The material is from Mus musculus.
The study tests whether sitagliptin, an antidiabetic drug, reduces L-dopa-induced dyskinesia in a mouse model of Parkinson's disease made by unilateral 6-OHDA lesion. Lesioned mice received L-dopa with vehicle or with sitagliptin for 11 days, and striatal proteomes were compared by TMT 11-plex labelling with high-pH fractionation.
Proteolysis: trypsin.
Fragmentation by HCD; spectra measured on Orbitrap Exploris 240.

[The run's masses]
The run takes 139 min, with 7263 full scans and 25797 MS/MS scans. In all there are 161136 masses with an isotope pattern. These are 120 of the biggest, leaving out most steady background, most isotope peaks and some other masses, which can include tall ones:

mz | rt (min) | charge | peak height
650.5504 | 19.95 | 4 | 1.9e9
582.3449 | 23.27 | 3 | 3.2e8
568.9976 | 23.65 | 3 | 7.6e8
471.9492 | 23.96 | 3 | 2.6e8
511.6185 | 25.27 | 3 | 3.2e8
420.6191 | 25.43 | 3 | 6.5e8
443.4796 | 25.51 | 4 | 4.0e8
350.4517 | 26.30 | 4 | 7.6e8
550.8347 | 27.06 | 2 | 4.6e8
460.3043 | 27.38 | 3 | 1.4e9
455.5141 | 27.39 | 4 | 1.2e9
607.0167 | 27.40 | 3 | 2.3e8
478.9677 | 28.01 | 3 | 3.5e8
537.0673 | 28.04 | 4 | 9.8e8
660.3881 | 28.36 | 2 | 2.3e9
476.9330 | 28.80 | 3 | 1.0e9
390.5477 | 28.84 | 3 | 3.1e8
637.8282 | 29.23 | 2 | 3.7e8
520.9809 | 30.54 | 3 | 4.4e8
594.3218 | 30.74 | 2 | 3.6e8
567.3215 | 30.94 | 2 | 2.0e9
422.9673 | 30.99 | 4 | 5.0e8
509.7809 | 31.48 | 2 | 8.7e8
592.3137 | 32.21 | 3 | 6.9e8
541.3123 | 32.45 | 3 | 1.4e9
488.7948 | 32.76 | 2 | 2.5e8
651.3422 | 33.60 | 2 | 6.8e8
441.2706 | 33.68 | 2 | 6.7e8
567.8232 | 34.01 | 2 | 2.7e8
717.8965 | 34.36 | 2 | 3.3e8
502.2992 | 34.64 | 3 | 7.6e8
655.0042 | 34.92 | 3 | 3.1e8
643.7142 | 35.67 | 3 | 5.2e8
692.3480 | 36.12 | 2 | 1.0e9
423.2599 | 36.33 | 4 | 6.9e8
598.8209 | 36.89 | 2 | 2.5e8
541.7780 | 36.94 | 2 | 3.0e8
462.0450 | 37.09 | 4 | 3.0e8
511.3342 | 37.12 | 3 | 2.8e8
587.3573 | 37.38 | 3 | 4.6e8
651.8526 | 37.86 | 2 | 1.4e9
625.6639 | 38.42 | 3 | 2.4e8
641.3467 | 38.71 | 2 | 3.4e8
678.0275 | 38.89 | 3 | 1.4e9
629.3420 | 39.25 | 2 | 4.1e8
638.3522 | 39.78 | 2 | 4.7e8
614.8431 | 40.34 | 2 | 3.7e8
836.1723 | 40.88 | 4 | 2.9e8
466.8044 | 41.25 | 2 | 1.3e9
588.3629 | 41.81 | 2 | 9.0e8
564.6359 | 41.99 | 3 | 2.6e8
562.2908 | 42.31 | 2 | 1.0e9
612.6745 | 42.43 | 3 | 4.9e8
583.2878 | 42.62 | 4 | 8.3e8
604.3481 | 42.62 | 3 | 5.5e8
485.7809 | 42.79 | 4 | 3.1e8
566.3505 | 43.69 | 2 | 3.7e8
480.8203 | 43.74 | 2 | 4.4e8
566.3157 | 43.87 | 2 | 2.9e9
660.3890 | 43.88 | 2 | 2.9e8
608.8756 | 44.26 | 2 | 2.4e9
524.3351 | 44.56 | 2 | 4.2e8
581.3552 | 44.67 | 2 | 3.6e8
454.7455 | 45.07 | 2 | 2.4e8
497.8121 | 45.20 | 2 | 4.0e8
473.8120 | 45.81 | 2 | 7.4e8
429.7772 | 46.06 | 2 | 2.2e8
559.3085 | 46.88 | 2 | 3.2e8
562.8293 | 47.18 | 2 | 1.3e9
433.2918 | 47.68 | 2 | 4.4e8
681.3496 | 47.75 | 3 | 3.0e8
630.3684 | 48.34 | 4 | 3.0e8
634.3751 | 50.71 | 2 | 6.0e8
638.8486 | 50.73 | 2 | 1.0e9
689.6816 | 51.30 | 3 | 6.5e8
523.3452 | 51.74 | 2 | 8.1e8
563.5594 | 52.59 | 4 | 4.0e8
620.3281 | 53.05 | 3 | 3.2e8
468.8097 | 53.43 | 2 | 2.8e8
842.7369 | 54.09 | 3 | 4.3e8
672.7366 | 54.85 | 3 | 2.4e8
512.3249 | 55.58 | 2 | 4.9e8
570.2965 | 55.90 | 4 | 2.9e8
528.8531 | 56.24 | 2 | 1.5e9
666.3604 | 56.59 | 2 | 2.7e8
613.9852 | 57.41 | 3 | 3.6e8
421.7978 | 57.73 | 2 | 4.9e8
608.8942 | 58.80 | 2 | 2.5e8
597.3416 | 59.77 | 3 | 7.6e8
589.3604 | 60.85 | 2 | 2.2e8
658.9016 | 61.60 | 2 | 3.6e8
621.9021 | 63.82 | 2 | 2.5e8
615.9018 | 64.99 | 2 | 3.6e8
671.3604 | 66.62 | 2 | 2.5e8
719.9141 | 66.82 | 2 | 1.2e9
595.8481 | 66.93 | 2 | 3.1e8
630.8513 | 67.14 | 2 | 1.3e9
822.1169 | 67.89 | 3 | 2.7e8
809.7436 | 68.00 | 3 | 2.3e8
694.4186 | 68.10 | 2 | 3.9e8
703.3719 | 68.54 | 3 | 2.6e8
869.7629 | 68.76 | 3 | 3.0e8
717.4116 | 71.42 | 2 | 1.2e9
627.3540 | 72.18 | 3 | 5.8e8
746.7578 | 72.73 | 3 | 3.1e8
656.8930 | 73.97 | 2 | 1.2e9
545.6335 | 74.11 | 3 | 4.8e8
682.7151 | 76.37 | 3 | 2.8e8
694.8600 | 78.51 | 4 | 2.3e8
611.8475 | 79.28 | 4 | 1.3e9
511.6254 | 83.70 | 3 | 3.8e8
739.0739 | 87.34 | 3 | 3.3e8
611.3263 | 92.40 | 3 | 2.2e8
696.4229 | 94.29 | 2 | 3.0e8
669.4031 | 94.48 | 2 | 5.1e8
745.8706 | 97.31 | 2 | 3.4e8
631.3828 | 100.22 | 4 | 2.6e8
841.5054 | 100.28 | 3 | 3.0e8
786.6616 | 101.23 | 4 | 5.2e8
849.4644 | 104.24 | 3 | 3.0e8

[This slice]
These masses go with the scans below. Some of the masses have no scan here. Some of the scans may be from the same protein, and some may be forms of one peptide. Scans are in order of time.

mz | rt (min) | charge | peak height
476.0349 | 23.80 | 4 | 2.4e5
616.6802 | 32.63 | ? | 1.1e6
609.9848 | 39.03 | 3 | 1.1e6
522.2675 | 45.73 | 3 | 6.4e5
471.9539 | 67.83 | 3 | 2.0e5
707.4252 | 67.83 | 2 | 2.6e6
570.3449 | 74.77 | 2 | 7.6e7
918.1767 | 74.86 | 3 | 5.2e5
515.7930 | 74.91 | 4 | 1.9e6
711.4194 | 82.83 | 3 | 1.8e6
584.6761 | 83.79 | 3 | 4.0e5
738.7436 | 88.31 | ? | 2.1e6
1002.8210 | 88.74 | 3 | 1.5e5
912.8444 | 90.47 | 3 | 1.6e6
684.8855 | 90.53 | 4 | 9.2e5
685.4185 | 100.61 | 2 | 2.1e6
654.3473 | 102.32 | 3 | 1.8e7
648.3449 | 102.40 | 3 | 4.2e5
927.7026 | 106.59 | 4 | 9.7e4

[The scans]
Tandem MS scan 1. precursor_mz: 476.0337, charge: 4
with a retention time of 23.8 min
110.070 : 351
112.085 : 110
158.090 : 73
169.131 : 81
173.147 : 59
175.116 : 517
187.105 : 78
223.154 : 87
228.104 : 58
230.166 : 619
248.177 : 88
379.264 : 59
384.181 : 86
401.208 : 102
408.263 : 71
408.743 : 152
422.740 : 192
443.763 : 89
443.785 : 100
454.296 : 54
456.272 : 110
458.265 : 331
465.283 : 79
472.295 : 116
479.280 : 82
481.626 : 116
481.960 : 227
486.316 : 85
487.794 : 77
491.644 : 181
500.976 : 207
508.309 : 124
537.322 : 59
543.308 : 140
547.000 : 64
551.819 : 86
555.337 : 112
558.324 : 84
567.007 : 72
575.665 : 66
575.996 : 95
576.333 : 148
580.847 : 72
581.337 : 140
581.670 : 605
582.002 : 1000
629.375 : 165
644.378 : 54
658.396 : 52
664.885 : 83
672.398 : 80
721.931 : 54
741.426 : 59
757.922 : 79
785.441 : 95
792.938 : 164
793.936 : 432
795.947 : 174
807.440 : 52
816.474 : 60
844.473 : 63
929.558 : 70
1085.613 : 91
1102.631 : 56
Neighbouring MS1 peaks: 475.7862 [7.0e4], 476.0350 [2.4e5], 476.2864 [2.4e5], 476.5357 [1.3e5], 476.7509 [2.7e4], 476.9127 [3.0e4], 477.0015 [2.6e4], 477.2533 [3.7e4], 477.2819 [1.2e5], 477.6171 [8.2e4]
Annotated peaks:
m/z 112.09: imm. R-NH3
m/z 158.09: y1-NH3
m/z 175.12: y1
m/z 230.17: tag ion
m/z 408.26: y5++
m/z 422.74: b7++
m/z 456.27: b2-NH3
m/z 458.27: y4
m/z 472.30: y6++
m/z 479.28: b8++
m/z 481.63: b10+++
m/z 481.96: b10+++ iso1
m/z 543.31: b9++
m/z 547.00: b12+++
m/z 555.34: b3-NH3
m/z 629.38: y10++
m/z 664.89: y11++
m/z 721.93: b10++
m/z 816.47: a7
m/z 844.47: b7
m/z 1085.61: b9
Likeliest peptide: (tmt)-RSVAGGSLQK(tmt)PVSR as its M+1 isotope, 90%

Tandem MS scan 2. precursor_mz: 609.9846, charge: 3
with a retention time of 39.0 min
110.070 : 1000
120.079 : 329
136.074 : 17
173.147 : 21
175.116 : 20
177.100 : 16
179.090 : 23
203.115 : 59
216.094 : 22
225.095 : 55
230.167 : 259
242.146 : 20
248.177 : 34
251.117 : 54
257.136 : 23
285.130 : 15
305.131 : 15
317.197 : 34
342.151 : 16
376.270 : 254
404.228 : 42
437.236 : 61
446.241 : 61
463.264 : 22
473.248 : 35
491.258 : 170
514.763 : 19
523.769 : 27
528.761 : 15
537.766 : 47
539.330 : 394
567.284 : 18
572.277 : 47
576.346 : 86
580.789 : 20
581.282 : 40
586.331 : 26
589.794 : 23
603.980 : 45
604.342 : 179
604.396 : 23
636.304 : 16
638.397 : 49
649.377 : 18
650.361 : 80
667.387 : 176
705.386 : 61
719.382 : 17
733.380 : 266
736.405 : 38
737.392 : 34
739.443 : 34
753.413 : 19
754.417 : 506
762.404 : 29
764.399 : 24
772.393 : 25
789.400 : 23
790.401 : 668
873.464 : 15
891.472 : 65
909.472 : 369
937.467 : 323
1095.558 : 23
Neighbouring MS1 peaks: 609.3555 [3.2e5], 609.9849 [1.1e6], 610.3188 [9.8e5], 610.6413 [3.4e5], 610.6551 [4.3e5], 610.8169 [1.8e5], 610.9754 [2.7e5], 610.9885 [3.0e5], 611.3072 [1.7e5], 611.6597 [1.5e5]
Annotated peaks:
m/z 110.07: imm. H
m/z 120.08: imm. F
m/z 136.07: imm. Y
m/z 216.09: internal-SQ
m/z 225.10: internal-HS
m/z 230.17: tag ion
m/z 257.14: internal-FH-CO
m/z 285.13: internal-FH
m/z 317.20: b1
m/z 342.15: internal-GFH
m/z 376.27: y1
m/z 404.23: b2
m/z 437.24: y5-H2O++
m/z 446.24: y5++
m/z 463.26: a3
m/z 473.25: b3-H2O
m/z 491.26: b3
m/z 528.76: b8-H2O++
m/z 537.77: b8++
m/z 539.33: y2
m/z 572.28: b9-H2O++
m/z 576.35: a4
m/z 581.28: b9++
m/z 586.33: b4-H2O
m/z 603.98: precursor-H2O+++
m/z 604.34: b4
m/z 636.30: b10-H2O++
m/z 649.38: y3-H2O
m/z 650.36: y3-NH3
m/z 667.39: y3
m/z 705.39: a5
m/z 733.38: b5
m/z 736.41: y4-H2O
m/z 737.39: y4-NH3
m/z 754.42: y4
m/z 762.40: a6
m/z 772.39: b6-H2O
m/z 790.40: b6
m/z 873.46: y5-H2O
m/z 891.47: y5
m/z 909.47: a7
m/z 937.47: b7
m/z 1095.56: y7
Likeliest peptide: (tmt)-SSSLEGFHSQYK(tmt), 99%

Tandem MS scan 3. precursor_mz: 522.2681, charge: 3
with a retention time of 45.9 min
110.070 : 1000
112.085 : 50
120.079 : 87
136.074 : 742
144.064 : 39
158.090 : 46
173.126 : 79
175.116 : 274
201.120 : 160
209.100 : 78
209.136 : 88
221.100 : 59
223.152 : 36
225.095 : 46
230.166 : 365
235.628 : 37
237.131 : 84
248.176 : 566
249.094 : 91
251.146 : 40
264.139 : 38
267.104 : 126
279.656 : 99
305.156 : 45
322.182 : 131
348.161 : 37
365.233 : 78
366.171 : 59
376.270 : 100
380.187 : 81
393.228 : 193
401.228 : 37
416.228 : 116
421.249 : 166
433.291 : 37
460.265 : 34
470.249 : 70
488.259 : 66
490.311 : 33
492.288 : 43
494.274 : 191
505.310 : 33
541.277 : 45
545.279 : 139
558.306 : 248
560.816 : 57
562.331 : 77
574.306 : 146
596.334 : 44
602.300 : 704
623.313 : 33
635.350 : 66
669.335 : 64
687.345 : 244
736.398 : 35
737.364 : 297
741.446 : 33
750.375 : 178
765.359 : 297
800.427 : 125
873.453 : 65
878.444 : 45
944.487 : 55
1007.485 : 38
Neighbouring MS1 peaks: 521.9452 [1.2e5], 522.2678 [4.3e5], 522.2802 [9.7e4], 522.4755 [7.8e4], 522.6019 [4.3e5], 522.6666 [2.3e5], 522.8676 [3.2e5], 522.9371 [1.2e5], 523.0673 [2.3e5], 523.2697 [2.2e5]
Annotated peaks:
m/z 110.07: imm. H
m/z 112.09: imm. R-NH3
m/z 120.08: imm. F
m/z 136.07: imm. Y
m/z 158.09: y1-NH3
m/z 175.12: y1
m/z 209.14: internal-HV-CO
m/z 230.17: tag ion
m/z 237.13: internal-HV
m/z 249.09: internal-EH-H2O
m/z 267.10: internal-EH
m/z 279.66: y4++
m/z 305.16: y2-NH3
m/z 322.18: y2
m/z 348.16: internal-EHV-H2O
m/z 366.17: internal-EHV
m/z 380.19: internal-LEH
m/z 401.23: b3
m/z 421.25: y3
m/z 460.27: a4
m/z 470.25: b4-H2O
m/z 488.26: b4
m/z 541.28: y4-NH3
m/z 545.28: b5
m/z 558.31: y4
m/z 574.31: a6
m/z 602.30: b6
m/z 669.34: y5-H2O
m/z 687.35: y5
m/z 737.36: a7
m/z 765.36: b7
m/z 800.43: y6
m/z 878.44: b8
m/z 1007.49: b9
Likeliest peptide: (tmt)-GGGSGGYLEHVFR, 99%

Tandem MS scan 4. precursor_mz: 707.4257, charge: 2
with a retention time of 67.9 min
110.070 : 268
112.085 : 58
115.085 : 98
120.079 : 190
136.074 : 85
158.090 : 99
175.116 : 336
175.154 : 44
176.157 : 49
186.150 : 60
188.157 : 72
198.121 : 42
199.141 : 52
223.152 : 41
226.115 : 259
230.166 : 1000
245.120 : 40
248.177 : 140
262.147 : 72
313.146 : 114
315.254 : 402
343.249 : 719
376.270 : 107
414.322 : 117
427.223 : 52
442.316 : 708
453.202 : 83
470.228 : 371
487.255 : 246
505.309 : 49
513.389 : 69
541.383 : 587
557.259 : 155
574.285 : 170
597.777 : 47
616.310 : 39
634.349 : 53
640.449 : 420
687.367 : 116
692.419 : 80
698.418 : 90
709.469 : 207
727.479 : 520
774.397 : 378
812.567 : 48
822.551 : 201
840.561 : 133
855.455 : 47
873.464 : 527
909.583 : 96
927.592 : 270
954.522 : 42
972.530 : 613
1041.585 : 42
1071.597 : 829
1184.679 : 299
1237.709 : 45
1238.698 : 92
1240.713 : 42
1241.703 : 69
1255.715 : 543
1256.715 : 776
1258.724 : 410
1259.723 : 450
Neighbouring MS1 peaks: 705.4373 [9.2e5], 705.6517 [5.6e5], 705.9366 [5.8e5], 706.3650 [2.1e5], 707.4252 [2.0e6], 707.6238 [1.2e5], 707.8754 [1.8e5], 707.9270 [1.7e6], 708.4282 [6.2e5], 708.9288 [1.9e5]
Annotated peaks:
m/z 112.09: imm. R-NH3
m/z 158.09: y1-NH3
m/z 175.12: y1
m/z 198.12: internal-PQ-CO
m/z 199.14: internal-VV
m/z 226.12: internal-PQ
m/z 230.17: tag ion
m/z 245.12: y2-NH3
m/z 262.15: y2
m/z 313.15: internal-SPQ
m/z 315.25: a1
m/z 343.25: b1
m/z 414.32: a2
m/z 442.32: b2
m/z 470.23: y4-NH3
m/z 487.26: y4
m/z 513.39: a3
m/z 541.38: b3
m/z 557.26: y5-NH3
m/z 574.29: y5
m/z 640.45: b4
m/z 687.37: y6
m/z 698.42: precursor-H2O++
m/z 709.47: b5-H2O
m/z 727.48: b5
m/z 774.40: y7
m/z 812.57: a6
m/z 822.55: b6-H2O
m/z 840.56: b6
m/z 855.46: y8-H2O
m/z 873.46: y8
m/z 909.58: b7-H2O
m/z 927.59: b7
m/z 954.52: y9-H2O
m/z 972.53: y9
m/z 1071.60: y10
Likeliest peptide: (tmt)-LVVVSISPQSR, 99%

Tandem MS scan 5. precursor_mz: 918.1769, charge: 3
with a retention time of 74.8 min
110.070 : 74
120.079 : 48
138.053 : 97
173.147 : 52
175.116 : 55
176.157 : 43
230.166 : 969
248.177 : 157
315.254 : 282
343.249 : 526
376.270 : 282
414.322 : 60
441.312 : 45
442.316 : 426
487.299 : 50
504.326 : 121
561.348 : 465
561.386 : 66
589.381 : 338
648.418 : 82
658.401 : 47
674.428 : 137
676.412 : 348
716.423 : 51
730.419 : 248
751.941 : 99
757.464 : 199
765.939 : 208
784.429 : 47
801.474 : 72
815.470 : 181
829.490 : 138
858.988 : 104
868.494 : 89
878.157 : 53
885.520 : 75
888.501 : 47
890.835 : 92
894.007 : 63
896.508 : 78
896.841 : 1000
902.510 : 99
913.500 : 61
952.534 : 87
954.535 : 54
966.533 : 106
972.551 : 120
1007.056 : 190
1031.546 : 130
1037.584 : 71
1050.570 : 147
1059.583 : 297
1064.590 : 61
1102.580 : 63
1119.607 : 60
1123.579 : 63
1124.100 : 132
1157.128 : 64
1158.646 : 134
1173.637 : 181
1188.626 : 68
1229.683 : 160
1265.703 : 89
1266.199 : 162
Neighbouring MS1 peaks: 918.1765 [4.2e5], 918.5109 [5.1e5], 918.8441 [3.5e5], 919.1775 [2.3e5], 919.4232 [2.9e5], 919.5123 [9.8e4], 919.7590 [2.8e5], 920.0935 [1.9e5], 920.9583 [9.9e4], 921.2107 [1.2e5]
Annotated peaks:
m/z 120.08: imm. F
m/z 230.17: tag ion
m/z 315.25: a1
m/z 343.25: b1
m/z 376.27: y1
m/z 414.32: a2
m/z 442.32: b2
m/z 487.30: y2-NH3
m/z 504.33: y2
m/z 561.35: y3
m/z 561.39: a3
m/z 589.38: b3
m/z 648.42: a4
m/z 658.40: b4-H2O
m/z 674.43: y4
m/z 676.41: b4
m/z 730.42: b9++
m/z 757.46: y5-CH4SO
m/z 765.94: b10++
m/z 784.43: internal-PEEAK(tmt)
m/z 815.47: b11++
m/z 858.99: b12++
m/z 885.52: y6-CH4SO
m/z 896.84: precursor-CH4SO+++
m/z 902.51: b6
m/z 966.53: b14++
m/z 972.55: y7-CH4SO
m/z 1031.55: b7
m/z 1059.58: y8-CH4SO
m/z 1102.58: b8
m/z 1123.58: y8
m/z 1158.65: y9-CH4SO
m/z 1229.68: y10-CH4SO
Likeliest peptide: (tmt)-IVFSPEEAK(tmt)AVSSQM(ox)IGQK(tmt), 99%

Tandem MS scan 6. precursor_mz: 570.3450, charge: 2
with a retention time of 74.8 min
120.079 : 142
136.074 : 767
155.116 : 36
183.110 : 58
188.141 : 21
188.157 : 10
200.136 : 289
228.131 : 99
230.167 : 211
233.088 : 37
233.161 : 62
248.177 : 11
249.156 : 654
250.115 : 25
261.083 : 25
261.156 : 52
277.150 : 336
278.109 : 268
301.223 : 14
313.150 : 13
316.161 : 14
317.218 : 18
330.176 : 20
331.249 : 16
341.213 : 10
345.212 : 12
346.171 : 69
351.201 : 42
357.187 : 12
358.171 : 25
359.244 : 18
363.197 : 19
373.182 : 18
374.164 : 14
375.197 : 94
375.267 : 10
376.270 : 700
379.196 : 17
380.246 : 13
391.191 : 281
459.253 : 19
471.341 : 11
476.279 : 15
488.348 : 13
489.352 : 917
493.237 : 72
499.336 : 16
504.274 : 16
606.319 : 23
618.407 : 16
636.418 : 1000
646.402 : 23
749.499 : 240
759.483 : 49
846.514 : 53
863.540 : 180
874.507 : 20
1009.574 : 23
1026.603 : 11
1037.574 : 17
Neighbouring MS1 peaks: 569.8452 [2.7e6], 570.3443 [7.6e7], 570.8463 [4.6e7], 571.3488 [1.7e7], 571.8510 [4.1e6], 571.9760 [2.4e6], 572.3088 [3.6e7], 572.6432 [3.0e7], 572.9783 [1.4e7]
Annotated peaks:
m/z 120.08: imm. F
m/z 136.07: imm. Y
m/z 200.14: internal-NL-CO
m/z 228.13: internal-NL
m/z 230.17: tag ion
m/z 233.16: internal-LF-CO
m/z 249.16: a2
m/z 250.12: internal-YN-CO
m/z 261.16: internal-LF
m/z 277.15: b2
m/z 278.11: internal-YN
m/z 359.24: y1-NH3
m/z 363.20: a3
m/z 373.18: b3-H2O
m/z 374.16: b3-NH3
m/z 375.20: internal-NLF
m/z 376.27: y1
m/z 391.19: b3
m/z 471.34: y2-H2O
m/z 476.28: a4
m/z 489.35: y2
m/z 504.27: b4
m/z 618.41: y3-H2O
m/z 636.42: y3
m/z 749.50: y4
m/z 846.51: y5-NH3
m/z 863.54: y5
m/z 1009.57: y6-NH3
m/z 1026.60: y6
Likeliest peptide: LYNLFLK(tmt), 99%

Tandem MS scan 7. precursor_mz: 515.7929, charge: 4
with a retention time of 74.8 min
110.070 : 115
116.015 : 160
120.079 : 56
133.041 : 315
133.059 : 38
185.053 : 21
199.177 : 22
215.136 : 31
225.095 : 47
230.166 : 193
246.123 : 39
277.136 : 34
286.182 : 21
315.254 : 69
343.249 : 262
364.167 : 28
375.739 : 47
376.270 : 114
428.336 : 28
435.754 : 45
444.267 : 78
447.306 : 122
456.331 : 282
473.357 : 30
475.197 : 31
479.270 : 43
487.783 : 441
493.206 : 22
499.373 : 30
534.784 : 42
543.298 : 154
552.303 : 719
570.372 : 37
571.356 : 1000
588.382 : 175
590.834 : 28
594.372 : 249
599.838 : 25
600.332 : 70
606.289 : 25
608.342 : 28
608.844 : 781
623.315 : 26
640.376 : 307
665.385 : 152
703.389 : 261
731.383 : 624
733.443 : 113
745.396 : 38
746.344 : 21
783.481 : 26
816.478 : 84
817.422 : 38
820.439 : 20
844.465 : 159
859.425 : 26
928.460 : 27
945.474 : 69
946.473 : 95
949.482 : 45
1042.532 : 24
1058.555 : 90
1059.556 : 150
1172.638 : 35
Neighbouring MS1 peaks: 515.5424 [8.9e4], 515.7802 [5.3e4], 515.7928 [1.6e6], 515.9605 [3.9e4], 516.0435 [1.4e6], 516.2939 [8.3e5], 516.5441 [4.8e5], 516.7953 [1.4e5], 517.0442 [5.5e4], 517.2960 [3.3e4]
Annotated peaks:
m/z 110.07: imm. H
m/z 120.08: imm. F
m/z 133.04: imm. C(cam)
m/z 225.10: internal-SH
m/z 230.17: tag ion
m/z 315.25: a1
m/z 343.25: b1
m/z 375.74: y4++
m/z 376.27: y1
m/z 428.34: a2
m/z 435.75: y5-NH3++
m/z 444.27: y5++
m/z 447.31: y2
m/z 456.33: b2
m/z 479.27: y6-NH3++
m/z 487.78: y6++
m/z 543.30: y7-H2O++
m/z 552.30: y7++
m/z 571.36: b3
m/z 594.37: y3
m/z 599.84: y8-H2O++
m/z 600.33: y8-NH3++
m/z 608.84: y8++
m/z 665.39: y9++
m/z 703.39: a4
m/z 731.38: b4
m/z 733.44: y4-NH3
m/z 745.40: y10++
m/z 844.47: b5
Likeliest peptide: (tmt)-LLDC(cam)LLESHRFAK(tmt), 99%

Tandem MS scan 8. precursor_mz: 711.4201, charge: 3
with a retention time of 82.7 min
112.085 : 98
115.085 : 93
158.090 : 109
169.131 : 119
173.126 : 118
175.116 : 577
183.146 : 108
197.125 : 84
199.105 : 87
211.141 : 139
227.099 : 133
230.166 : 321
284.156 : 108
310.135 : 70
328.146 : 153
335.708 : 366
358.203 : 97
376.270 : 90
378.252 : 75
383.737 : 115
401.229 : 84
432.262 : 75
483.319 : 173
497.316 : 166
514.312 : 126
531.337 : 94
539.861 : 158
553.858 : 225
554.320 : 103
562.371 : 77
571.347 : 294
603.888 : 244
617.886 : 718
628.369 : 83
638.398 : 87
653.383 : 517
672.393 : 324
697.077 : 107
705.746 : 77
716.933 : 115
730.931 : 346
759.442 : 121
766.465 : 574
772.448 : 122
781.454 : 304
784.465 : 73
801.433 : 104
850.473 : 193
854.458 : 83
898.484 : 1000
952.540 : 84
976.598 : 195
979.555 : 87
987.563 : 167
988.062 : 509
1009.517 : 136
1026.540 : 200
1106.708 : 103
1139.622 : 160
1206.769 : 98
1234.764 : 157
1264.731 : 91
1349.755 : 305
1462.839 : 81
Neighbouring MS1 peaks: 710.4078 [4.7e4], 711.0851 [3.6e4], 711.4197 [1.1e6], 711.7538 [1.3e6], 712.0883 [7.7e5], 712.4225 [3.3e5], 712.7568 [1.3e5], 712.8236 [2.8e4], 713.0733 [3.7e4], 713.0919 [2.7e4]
Annotated peaks:
m/z 112.09: imm. R-NH3
m/z 158.09: y1-NH3
m/z 169.13: internal-PV-CO
m/z 175.12: y1
m/z 183.15: internal-LP-CO
m/z 197.13: internal-PV
m/z 199.11: internal-TP
m/z 211.14: internal-LP
m/z 227.10: internal-PE
m/z 230.17: tag ion
m/z 284.16: internal-PVS
m/z 310.14: internal-PET-H2O
m/z 328.15: internal-PET
m/z 335.71: b5++
m/z 358.20: y3-NH3
m/z 383.74: b6-NH3++
m/z 401.23: b3
m/z 432.26: b7-NH3++
m/z 497.32: b8++
m/z 514.31: b4
m/z 553.86: b9++
m/z 554.32: y5-NH3
m/z 571.35: y5
m/z 617.89: b10++
m/z 653.38: b5-NH3
m/z 672.39: y6
m/z 705.75: precursor-NH3+++
m/z 730.93: b12++
m/z 766.47: b6-NH3
m/z 772.45: b13-H2O++
m/z 781.45: b13++
m/z 801.43: y7
m/z 898.48: y8
m/z 976.60: b8-NH3
m/z 1009.52: y9-NH3
m/z 1026.54: y9
m/z 1106.71: b9
m/z 1139.62: y10
m/z 1206.77: a10
m/z 1234.76: b10
m/z 1349.76: y12
m/z 1462.84: y13
Likeliest peptide: (tmt)-GGGLRLPLLQPETPVSLR, 99%

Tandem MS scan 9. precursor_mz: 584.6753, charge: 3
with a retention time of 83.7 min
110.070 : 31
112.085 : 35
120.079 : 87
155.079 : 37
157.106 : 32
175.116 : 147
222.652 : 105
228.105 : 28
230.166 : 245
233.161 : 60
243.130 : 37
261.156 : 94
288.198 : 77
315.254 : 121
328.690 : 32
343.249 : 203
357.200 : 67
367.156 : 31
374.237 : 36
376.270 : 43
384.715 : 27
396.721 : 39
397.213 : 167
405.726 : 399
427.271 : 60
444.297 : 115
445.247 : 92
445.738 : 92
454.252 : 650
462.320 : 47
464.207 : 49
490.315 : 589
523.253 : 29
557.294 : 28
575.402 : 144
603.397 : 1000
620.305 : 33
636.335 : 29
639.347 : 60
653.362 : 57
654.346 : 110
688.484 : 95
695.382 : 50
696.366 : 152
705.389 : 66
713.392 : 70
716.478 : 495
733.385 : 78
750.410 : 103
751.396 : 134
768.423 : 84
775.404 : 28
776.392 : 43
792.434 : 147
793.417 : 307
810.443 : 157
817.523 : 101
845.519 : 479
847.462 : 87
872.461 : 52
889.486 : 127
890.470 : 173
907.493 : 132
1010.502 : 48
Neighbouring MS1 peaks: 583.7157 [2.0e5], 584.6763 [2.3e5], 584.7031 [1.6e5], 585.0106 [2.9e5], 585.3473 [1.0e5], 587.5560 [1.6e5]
Annotated peaks:
m/z 112.09: imm. R-NH3
m/z 120.08: imm. F
m/z 155.08: internal-PG
m/z 157.11: y1-H2O
m/z 175.12: y1
m/z 222.65: y3++
m/z 230.17: tag ion
m/z 233.16: internal-FL-CO
m/z 243.13: internal-LE
m/z 261.16: internal-FL
m/z 288.20: y2
m/z 315.25: a1
m/z 328.69: y5++
m/z 343.25: b1
m/z 357.20: y6++
m/z 367.16: internal-PGPD
m/z 374.24: internal-FLL
m/z 396.72: y7-H2O++
m/z 397.21: y7-NH3++
m/z 405.73: y7++
m/z 427.27: y3-NH3
m/z 444.30: y3
m/z 445.25: y8-H2O++
m/z 445.74: y8-NH3++
m/z 454.25: y8++
m/z 462.32: a2
m/z 464.21: internal-PPGPD
m/z 490.32: b2
m/z 523.25: internal-PGPDR
m/z 575.40: a3
m/z 603.40: b3
m/z 620.31: internal-PPGPDR
m/z 636.34: internal-PGPDRL
m/z 639.35: y5-NH3
m/z 688.48: a4
m/z 695.38: y6-H2O
m/z 696.37: y6-NH3
m/z 705.39: y12++
m/z 713.39: y6
m/z 716.48: b4
m/z 792.43: y7-H2O
m/z 793.42: y7-NH3
m/z 810.44: y7
m/z 817.52: a5
m/z 845.52: b5
m/z 889.49: y8-H2O
m/z 890.47: y8-NH3
m/z 907.49: y8
Likeliest peptide: (tmt)-LFLLEPPGPDRLR, 99%

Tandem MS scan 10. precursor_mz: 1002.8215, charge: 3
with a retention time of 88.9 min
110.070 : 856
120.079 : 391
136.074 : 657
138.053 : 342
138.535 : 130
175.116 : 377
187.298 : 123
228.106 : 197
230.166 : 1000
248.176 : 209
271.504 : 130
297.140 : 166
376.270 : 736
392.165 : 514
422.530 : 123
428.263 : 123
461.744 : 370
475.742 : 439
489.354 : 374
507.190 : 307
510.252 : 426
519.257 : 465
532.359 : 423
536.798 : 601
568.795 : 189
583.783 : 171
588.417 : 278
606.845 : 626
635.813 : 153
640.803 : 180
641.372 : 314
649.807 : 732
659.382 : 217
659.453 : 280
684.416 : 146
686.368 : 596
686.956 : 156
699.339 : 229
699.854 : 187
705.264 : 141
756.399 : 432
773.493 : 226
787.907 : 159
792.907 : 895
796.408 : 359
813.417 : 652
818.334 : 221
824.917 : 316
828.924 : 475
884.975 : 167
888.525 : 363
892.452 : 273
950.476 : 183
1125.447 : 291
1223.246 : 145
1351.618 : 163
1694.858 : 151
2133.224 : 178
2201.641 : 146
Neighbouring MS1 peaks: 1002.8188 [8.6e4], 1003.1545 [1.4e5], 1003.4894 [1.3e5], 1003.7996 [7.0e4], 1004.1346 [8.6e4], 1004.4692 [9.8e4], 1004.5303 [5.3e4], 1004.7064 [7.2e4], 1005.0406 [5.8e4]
Annotated peaks:
m/z 120.08: imm. F
m/z 136.07: imm. Y
m/z 175.12: y1
m/z 230.17: tag ion
m/z 392.17: y3
m/z 507.19: y4
m/z 606.85: b6++
m/z 792.91: b9++
m/z 818.33: y7
m/z 884.98: b11++
m/z 1125.45: y10
m/z 1351.62: y12
Likeliest peptide: (tmt)-FYSK(tmt)LDQEDALLGSYPVDDGC(cam)R, 90%

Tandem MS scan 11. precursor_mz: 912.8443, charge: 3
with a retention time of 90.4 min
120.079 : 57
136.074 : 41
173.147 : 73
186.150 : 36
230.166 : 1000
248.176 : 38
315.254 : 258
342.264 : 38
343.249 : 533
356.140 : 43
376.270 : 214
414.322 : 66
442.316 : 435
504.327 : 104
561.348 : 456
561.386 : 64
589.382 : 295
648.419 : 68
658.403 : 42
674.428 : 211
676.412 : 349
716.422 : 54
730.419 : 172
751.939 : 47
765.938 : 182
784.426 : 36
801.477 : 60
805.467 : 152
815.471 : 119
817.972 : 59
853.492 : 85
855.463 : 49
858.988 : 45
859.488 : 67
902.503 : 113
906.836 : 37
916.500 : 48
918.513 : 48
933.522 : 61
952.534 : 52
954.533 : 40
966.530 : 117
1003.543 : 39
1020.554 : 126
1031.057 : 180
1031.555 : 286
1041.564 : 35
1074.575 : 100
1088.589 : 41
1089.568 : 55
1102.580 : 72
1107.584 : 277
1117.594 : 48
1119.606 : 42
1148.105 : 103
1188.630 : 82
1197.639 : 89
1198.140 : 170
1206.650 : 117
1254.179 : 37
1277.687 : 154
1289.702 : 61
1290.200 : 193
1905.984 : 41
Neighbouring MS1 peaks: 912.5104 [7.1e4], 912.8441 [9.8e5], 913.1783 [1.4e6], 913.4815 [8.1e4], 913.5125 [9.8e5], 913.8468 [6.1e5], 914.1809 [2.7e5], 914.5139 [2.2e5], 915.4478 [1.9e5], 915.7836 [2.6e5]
Relative to scan 5, the neutral mass is about 16.00 Da lighter. The peaks in common include scan 5's b10++, b11++, b12++, b14++, y1, y2, y3 and y4. Shifted by that mass: that scan's y8 to 1107.58.
Annotated peaks:
m/z 120.08: imm. F
m/z 230.17: tag ion
m/z 315.25: a1
m/z 343.25: b1
m/z 356.14: internal-PEE
m/z 376.27: y1
m/z 414.32: a2
m/z 442.32: b2
m/z 504.33: y2
m/z 561.35: y3
m/z 561.39: a3
m/z 589.38: b3
m/z 648.42: a4
m/z 658.40: b4-H2O
m/z 674.43: y4
m/z 676.41: b4
m/z 730.42: b9++
m/z 765.94: b10++
m/z 784.43: internal-PEEAK(tmt)
m/z 805.47: y5
m/z 815.47: b11++
m/z 817.97: y11++
m/z 853.49: y12++
m/z 855.46: internal-PEEAK(tmt)A
m/z 858.99: b12++
m/z 859.49: b12++ iso1
m/z 902.50: b6
m/z 906.84: precursor-H2O+++
m/z 916.50: y6-NH3
m/z 933.52: y6
m/z 966.53: b14++
m/z 1020.55: y7
m/z 1031.06: y15++
m/z 1031.56: y15++ iso1
m/z 1074.58: y16++
m/z 1088.59: b16++
m/z 1089.57: y8-H2O
m/z 1102.58: b8
m/z 1107.58: y8
m/z 1148.11: y17++
m/z 1197.64: y18++
m/z 1198.14: y18++ iso1
m/z 1206.65: y9
m/z 1277.69: y10
Likeliest peptide: (tmt)-IVFSPEEAK(tmt)AVSSQMIGQK(tmt), 99%

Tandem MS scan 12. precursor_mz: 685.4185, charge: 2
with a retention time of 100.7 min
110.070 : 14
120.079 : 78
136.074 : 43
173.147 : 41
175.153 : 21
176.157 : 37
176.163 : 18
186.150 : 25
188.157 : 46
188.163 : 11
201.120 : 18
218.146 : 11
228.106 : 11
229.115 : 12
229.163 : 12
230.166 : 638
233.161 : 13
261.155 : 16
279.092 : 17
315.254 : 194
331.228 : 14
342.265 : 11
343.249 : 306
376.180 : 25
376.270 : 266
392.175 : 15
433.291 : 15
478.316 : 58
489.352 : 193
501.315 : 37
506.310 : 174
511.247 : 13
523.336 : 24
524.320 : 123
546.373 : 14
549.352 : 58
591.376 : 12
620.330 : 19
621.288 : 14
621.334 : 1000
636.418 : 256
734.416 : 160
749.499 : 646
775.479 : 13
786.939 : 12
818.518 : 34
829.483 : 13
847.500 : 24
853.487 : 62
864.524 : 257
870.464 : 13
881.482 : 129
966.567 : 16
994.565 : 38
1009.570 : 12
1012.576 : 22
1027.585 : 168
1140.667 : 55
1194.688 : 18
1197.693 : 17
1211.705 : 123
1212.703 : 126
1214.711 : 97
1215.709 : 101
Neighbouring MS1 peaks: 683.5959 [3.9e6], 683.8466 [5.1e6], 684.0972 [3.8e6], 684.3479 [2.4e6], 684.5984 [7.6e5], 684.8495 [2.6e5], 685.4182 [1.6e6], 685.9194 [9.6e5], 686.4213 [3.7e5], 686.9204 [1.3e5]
Compared with scan 6, this peptide measures about 230.15 Da heavier. Shared peaks include that scan's y1, y2, y3 and y4. Moved by the same mass: that scan's b3 to 621.33, b4 to 734.42.
Annotated peaks:
m/z 120.08: imm. F
m/z 136.07: imm. Y
m/z 201.12: internal-N(deam)L-CO
m/z 229.12: internal-N(deam)L
m/z 230.17: tag ion
m/z 233.16: internal-LF-CO
m/z 261.16: internal-LF
m/z 279.09: internal-YN(deam)
m/z 315.25: a1
m/z 343.25: b1
m/z 376.18: internal-N(deam)LF
m/z 376.27: y1
m/z 392.18: internal-YN(deam)L
m/z 478.32: a2
m/z 489.35: y2
m/z 506.31: b2
m/z 621.33: b3
m/z 636.42: y3
m/z 734.42: b4
m/z 749.50: y4
m/z 847.50: y5-NH3
m/z 853.49: a5
m/z 864.52: y5
m/z 881.48: b5
m/z 966.57: a6
m/z 994.57: b6
m/z 1027.59: y6
Likeliest peptide: (tmt)-LYN(deam)LFLK(tmt), 99%

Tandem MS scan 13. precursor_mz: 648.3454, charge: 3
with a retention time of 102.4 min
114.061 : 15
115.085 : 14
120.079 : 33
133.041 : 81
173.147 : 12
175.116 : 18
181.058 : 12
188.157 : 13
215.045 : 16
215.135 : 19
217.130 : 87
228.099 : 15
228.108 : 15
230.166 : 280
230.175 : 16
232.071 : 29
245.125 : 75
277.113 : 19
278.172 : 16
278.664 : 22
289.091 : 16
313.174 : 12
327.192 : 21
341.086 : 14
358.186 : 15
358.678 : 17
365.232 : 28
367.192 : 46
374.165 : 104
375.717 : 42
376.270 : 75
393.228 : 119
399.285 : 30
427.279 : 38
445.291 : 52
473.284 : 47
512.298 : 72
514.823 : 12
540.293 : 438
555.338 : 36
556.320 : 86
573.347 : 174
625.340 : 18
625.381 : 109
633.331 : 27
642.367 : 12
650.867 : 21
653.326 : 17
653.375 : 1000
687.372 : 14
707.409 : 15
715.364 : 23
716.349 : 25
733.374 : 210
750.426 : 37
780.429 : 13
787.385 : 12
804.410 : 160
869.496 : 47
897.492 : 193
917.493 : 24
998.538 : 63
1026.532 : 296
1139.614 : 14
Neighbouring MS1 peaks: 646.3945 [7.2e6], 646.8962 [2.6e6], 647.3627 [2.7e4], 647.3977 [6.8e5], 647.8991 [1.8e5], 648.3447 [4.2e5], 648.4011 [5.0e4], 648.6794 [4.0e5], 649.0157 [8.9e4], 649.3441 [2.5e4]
Annotated peaks:
m/z 120.08: imm. F
m/z 133.04: imm. C(cam)
m/z 217.13: internal-PF-CO
m/z 230.17: tag ion
m/z 232.07: internal-AC(cam)
m/z 245.13: internal-PF
m/z 277.11: internal-FE
m/z 278.17: y3-H2O++
m/z 278.66: y3-NH3++
m/z 289.09: internal-C(cam)Q
m/z 358.19: y4-H2O++
m/z 358.68: y4-NH3++
m/z 365.23: a1
m/z 367.19: y4++
m/z 374.17: internal-PFE
m/z 376.27: y1
m/z 393.23: b1
m/z 427.28: y2-H2O
m/z 445.29: y2
m/z 512.30: a2
m/z 540.29: b2
m/z 555.34: y3-H2O
m/z 556.32: y3-NH3
m/z 573.35: y3
m/z 625.38: a3
m/z 653.38: b3
m/z 715.36: y4-H2O
m/z 716.35: y4-NH3
m/z 733.37: y4
m/z 750.43: b4
m/z 787.39: y5-NH3
m/z 804.41: y5
m/z 869.50: a5
m/z 897.49: b5
m/z 917.49: y6
m/z 998.54: a6
m/z 1026.53: b6
m/z 1139.61: b7
Likeliest peptide: (tmt)-YFLPFELAC(cam)QS(-h2o)K(tmt), 90%

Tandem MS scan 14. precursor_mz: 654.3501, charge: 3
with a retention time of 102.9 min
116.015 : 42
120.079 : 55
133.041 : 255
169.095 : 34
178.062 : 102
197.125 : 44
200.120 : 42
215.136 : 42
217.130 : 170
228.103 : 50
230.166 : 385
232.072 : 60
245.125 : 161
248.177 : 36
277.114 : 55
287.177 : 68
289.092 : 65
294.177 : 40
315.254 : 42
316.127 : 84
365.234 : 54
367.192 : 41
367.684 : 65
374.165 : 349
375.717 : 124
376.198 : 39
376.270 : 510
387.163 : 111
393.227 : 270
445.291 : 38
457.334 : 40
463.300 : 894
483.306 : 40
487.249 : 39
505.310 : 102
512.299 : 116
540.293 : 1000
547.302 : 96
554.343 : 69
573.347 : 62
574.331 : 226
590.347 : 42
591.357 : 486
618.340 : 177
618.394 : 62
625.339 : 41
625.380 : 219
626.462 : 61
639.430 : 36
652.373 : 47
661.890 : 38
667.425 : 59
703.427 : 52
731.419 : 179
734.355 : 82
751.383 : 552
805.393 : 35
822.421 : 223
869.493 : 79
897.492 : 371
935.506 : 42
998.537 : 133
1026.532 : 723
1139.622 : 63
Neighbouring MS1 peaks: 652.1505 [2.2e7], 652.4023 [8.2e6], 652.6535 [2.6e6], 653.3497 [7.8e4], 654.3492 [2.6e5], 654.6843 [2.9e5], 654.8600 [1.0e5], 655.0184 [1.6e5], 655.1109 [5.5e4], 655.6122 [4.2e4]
Compared with scan 13, the neutral mass is about 18.01 Da heavier. Recurring here: scan 13's b1, b2, b5, b6, b7 and y1. Moved by the same mass, divided by the ion's charge: scan 13's y2 to 463.30, y3 to 591.36, y4 to 751.38, y4++ to 376.20, y5 to 822.42.
Annotated peaks:
m/z 120.08: imm. F
m/z 133.04: imm. C(cam)
m/z 217.13: internal-PF-CO
m/z 230.17: tag ion
m/z 232.07: internal-AC(cam)
m/z 245.13: internal-PF
m/z 277.11: internal-FE
m/z 287.18: y3-H2O++
m/z 289.09: internal-C(cam)Q
m/z 365.23: a1
m/z 367.19: y4-H2O++
m/z 367.68: y4-NH3++
m/z 374.17: internal-PFE
m/z 376.20: y4++
m/z 376.27: y1
m/z 393.23: b1
m/z 445.29: y2-H2O
m/z 463.30: y2
m/z 487.25: internal-LPFE
m/z 512.30: a2
m/z 540.29: b2
m/z 573.35: y3-H2O
m/z 574.33: y3-NH3
m/z 591.36: y3
m/z 625.38: a3
m/z 734.36: y4-NH3
m/z 751.38: y4
m/z 805.39: y5-NH3
m/z 822.42: y5
m/z 869.49: a5
m/z 897.49: b5
m/z 935.51: y6
m/z 998.54: a6
m/z 1026.53: b6
m/z 1139.62: b7
Likeliest peptide: (tmt)-YFLPFELAC(cam)QSK(tmt), 99%

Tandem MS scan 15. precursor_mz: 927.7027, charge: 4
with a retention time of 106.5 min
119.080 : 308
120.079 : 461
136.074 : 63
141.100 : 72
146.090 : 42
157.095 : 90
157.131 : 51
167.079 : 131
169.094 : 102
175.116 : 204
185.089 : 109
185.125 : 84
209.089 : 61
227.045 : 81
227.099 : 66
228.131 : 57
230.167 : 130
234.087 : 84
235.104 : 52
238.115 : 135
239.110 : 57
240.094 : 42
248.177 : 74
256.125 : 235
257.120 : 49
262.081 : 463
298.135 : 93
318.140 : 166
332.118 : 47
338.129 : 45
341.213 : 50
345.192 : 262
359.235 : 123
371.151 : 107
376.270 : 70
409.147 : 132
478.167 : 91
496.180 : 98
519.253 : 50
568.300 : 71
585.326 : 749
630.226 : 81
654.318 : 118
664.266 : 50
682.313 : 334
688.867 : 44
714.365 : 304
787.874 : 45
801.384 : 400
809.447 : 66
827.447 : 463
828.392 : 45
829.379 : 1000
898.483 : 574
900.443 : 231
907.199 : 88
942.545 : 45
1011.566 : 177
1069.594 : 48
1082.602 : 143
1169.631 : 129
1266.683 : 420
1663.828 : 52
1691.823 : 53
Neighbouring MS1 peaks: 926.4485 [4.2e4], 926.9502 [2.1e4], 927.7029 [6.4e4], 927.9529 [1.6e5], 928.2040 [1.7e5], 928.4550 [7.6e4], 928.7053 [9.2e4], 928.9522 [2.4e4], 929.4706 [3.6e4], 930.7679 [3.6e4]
Annotated peaks:
m/z 120.08: imm. F
m/z 141.10: internal-PA-CO
m/z 157.10: internal-SP-CO
m/z 157.13: internal-AL-CO
m/z 167.08: internal-SP-H2O
m/z 169.09: internal-PA
m/z 175.12: y1
m/z 185.09: internal-SP
m/z 185.13: internal-AL
m/z 209.09: internal-EP-H2O
m/z 227.10: internal-EP
m/z 228.13: internal-VQ
m/z 234.09: a2
m/z 235.10: internal-FS
m/z 238.12: internal-SPA-H2O
m/z 256.13: internal-SPA
m/z 257.12: internal-QQ
m/z 262.08: b2
m/z 298.14: internal-PEA
m/z 359.24: y3
m/z 371.15: internal-PASD
m/z 409.15: b3
m/z 478.17: b4-H2O
m/z 496.18: b4
m/z 568.30: y5-NH3
m/z 585.33: y5
m/z 664.27: b6
m/z 688.87: y13-H2O++
m/z 714.37: y6
m/z 827.45: y7
m/z 898.48: y8
m/z 1011.57: y9
m/z 1082.60: y10
m/z 1169.63: y11
m/z 1266.68: y12
Likeliest peptide: TC(cam)FSPASDGSDFTFLRPLSVQQPSALALEPEALR, 90%

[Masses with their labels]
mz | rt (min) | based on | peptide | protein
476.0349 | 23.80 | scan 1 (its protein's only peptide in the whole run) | (tmt)-RSVAGGSLQK(tmt)PVSR as its M+1 isotope | Prr36 (rests on one peptide)
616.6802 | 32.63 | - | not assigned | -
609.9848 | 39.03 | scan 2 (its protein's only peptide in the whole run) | (tmt)-SSSLEGFHSQYK(tmt) | Gab1 (rests on one peptide)
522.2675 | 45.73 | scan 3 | (tmt)-GGGSGGYLEHVFR | Ciao3
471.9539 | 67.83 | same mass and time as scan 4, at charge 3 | (tmt)-LVVVSISPQSR | Ciao3
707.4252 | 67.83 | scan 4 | (tmt)-LVVVSISPQSR | Ciao3
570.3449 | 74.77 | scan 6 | LYNLFLK(tmt) | Sucla2
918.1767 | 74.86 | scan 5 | (tmt)-IVFSPEEAK(tmt)AVSSQM(ox)IGQK(tmt) | Sucla2
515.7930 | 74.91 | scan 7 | (tmt)-LLDC(cam)LLESHRFAK(tmt) | Arfgef1
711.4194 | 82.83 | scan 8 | (tmt)-GGGLRLPLLQPETPVSLR | Scrib
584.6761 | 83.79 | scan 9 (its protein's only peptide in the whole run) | (tmt)-LFLLEPPGPDRLR | Szt2 (rests on one peptide)
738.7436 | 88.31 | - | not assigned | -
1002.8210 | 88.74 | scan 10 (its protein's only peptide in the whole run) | (tmt)-FYSK(tmt)LDQEDALLGSYPVDDGC(cam)R | Tbcb (rests on one peptide)
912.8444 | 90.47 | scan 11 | (tmt)-IVFSPEEAK(tmt)AVSSQMIGQK(tmt) | Sucla2
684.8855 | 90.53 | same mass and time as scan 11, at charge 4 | (tmt)-IVFSPEEAK(tmt)AVSSQMIGQK(tmt) | Sucla2
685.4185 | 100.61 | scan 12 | (tmt)-LYN(deam)LFLK(tmt) | Sucla2
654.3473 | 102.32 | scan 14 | (tmt)-YFLPFELAC(cam)QSK(tmt) | Arfgef1 (or a close relative)
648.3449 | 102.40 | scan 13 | (tmt)-YFLPFELAC(cam)QS(-h2o)K(tmt) | Arfgef1 (or a close relative)
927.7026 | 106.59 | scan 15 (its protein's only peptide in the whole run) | TC(cam)FSPASDGSDFTFLRPLSVQQPSALALEPEALR | Pcdhgc5 (rests on one peptide)

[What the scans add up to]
- Scans 3 and 4: 2 peptides of Cytosolic iron-sulfur assembly component 3 (Ciao3, Q7TMW6). These scans cover residues 111-121 and 313-325 of its 476 residues.
- Scans 5, 6, 11 and 12: 2 peptides of Succinate--CoA ligase [ADP-forming] subunit beta, mitochondrial (Sucla2, Q9Z2I9). These scans cover residues 121-139 and 243-249 of its 463 residues.
- Scans 7, 13 and 14: 2 peptides of Brefeldin A-inhibited guanine nucleotide-exchange protein 1 (Arfgef1, G3X9K3). These scans cover residues 80-91 and 1679-1691 of its 1846 residues. 1 of the peptides could also come from a close relative.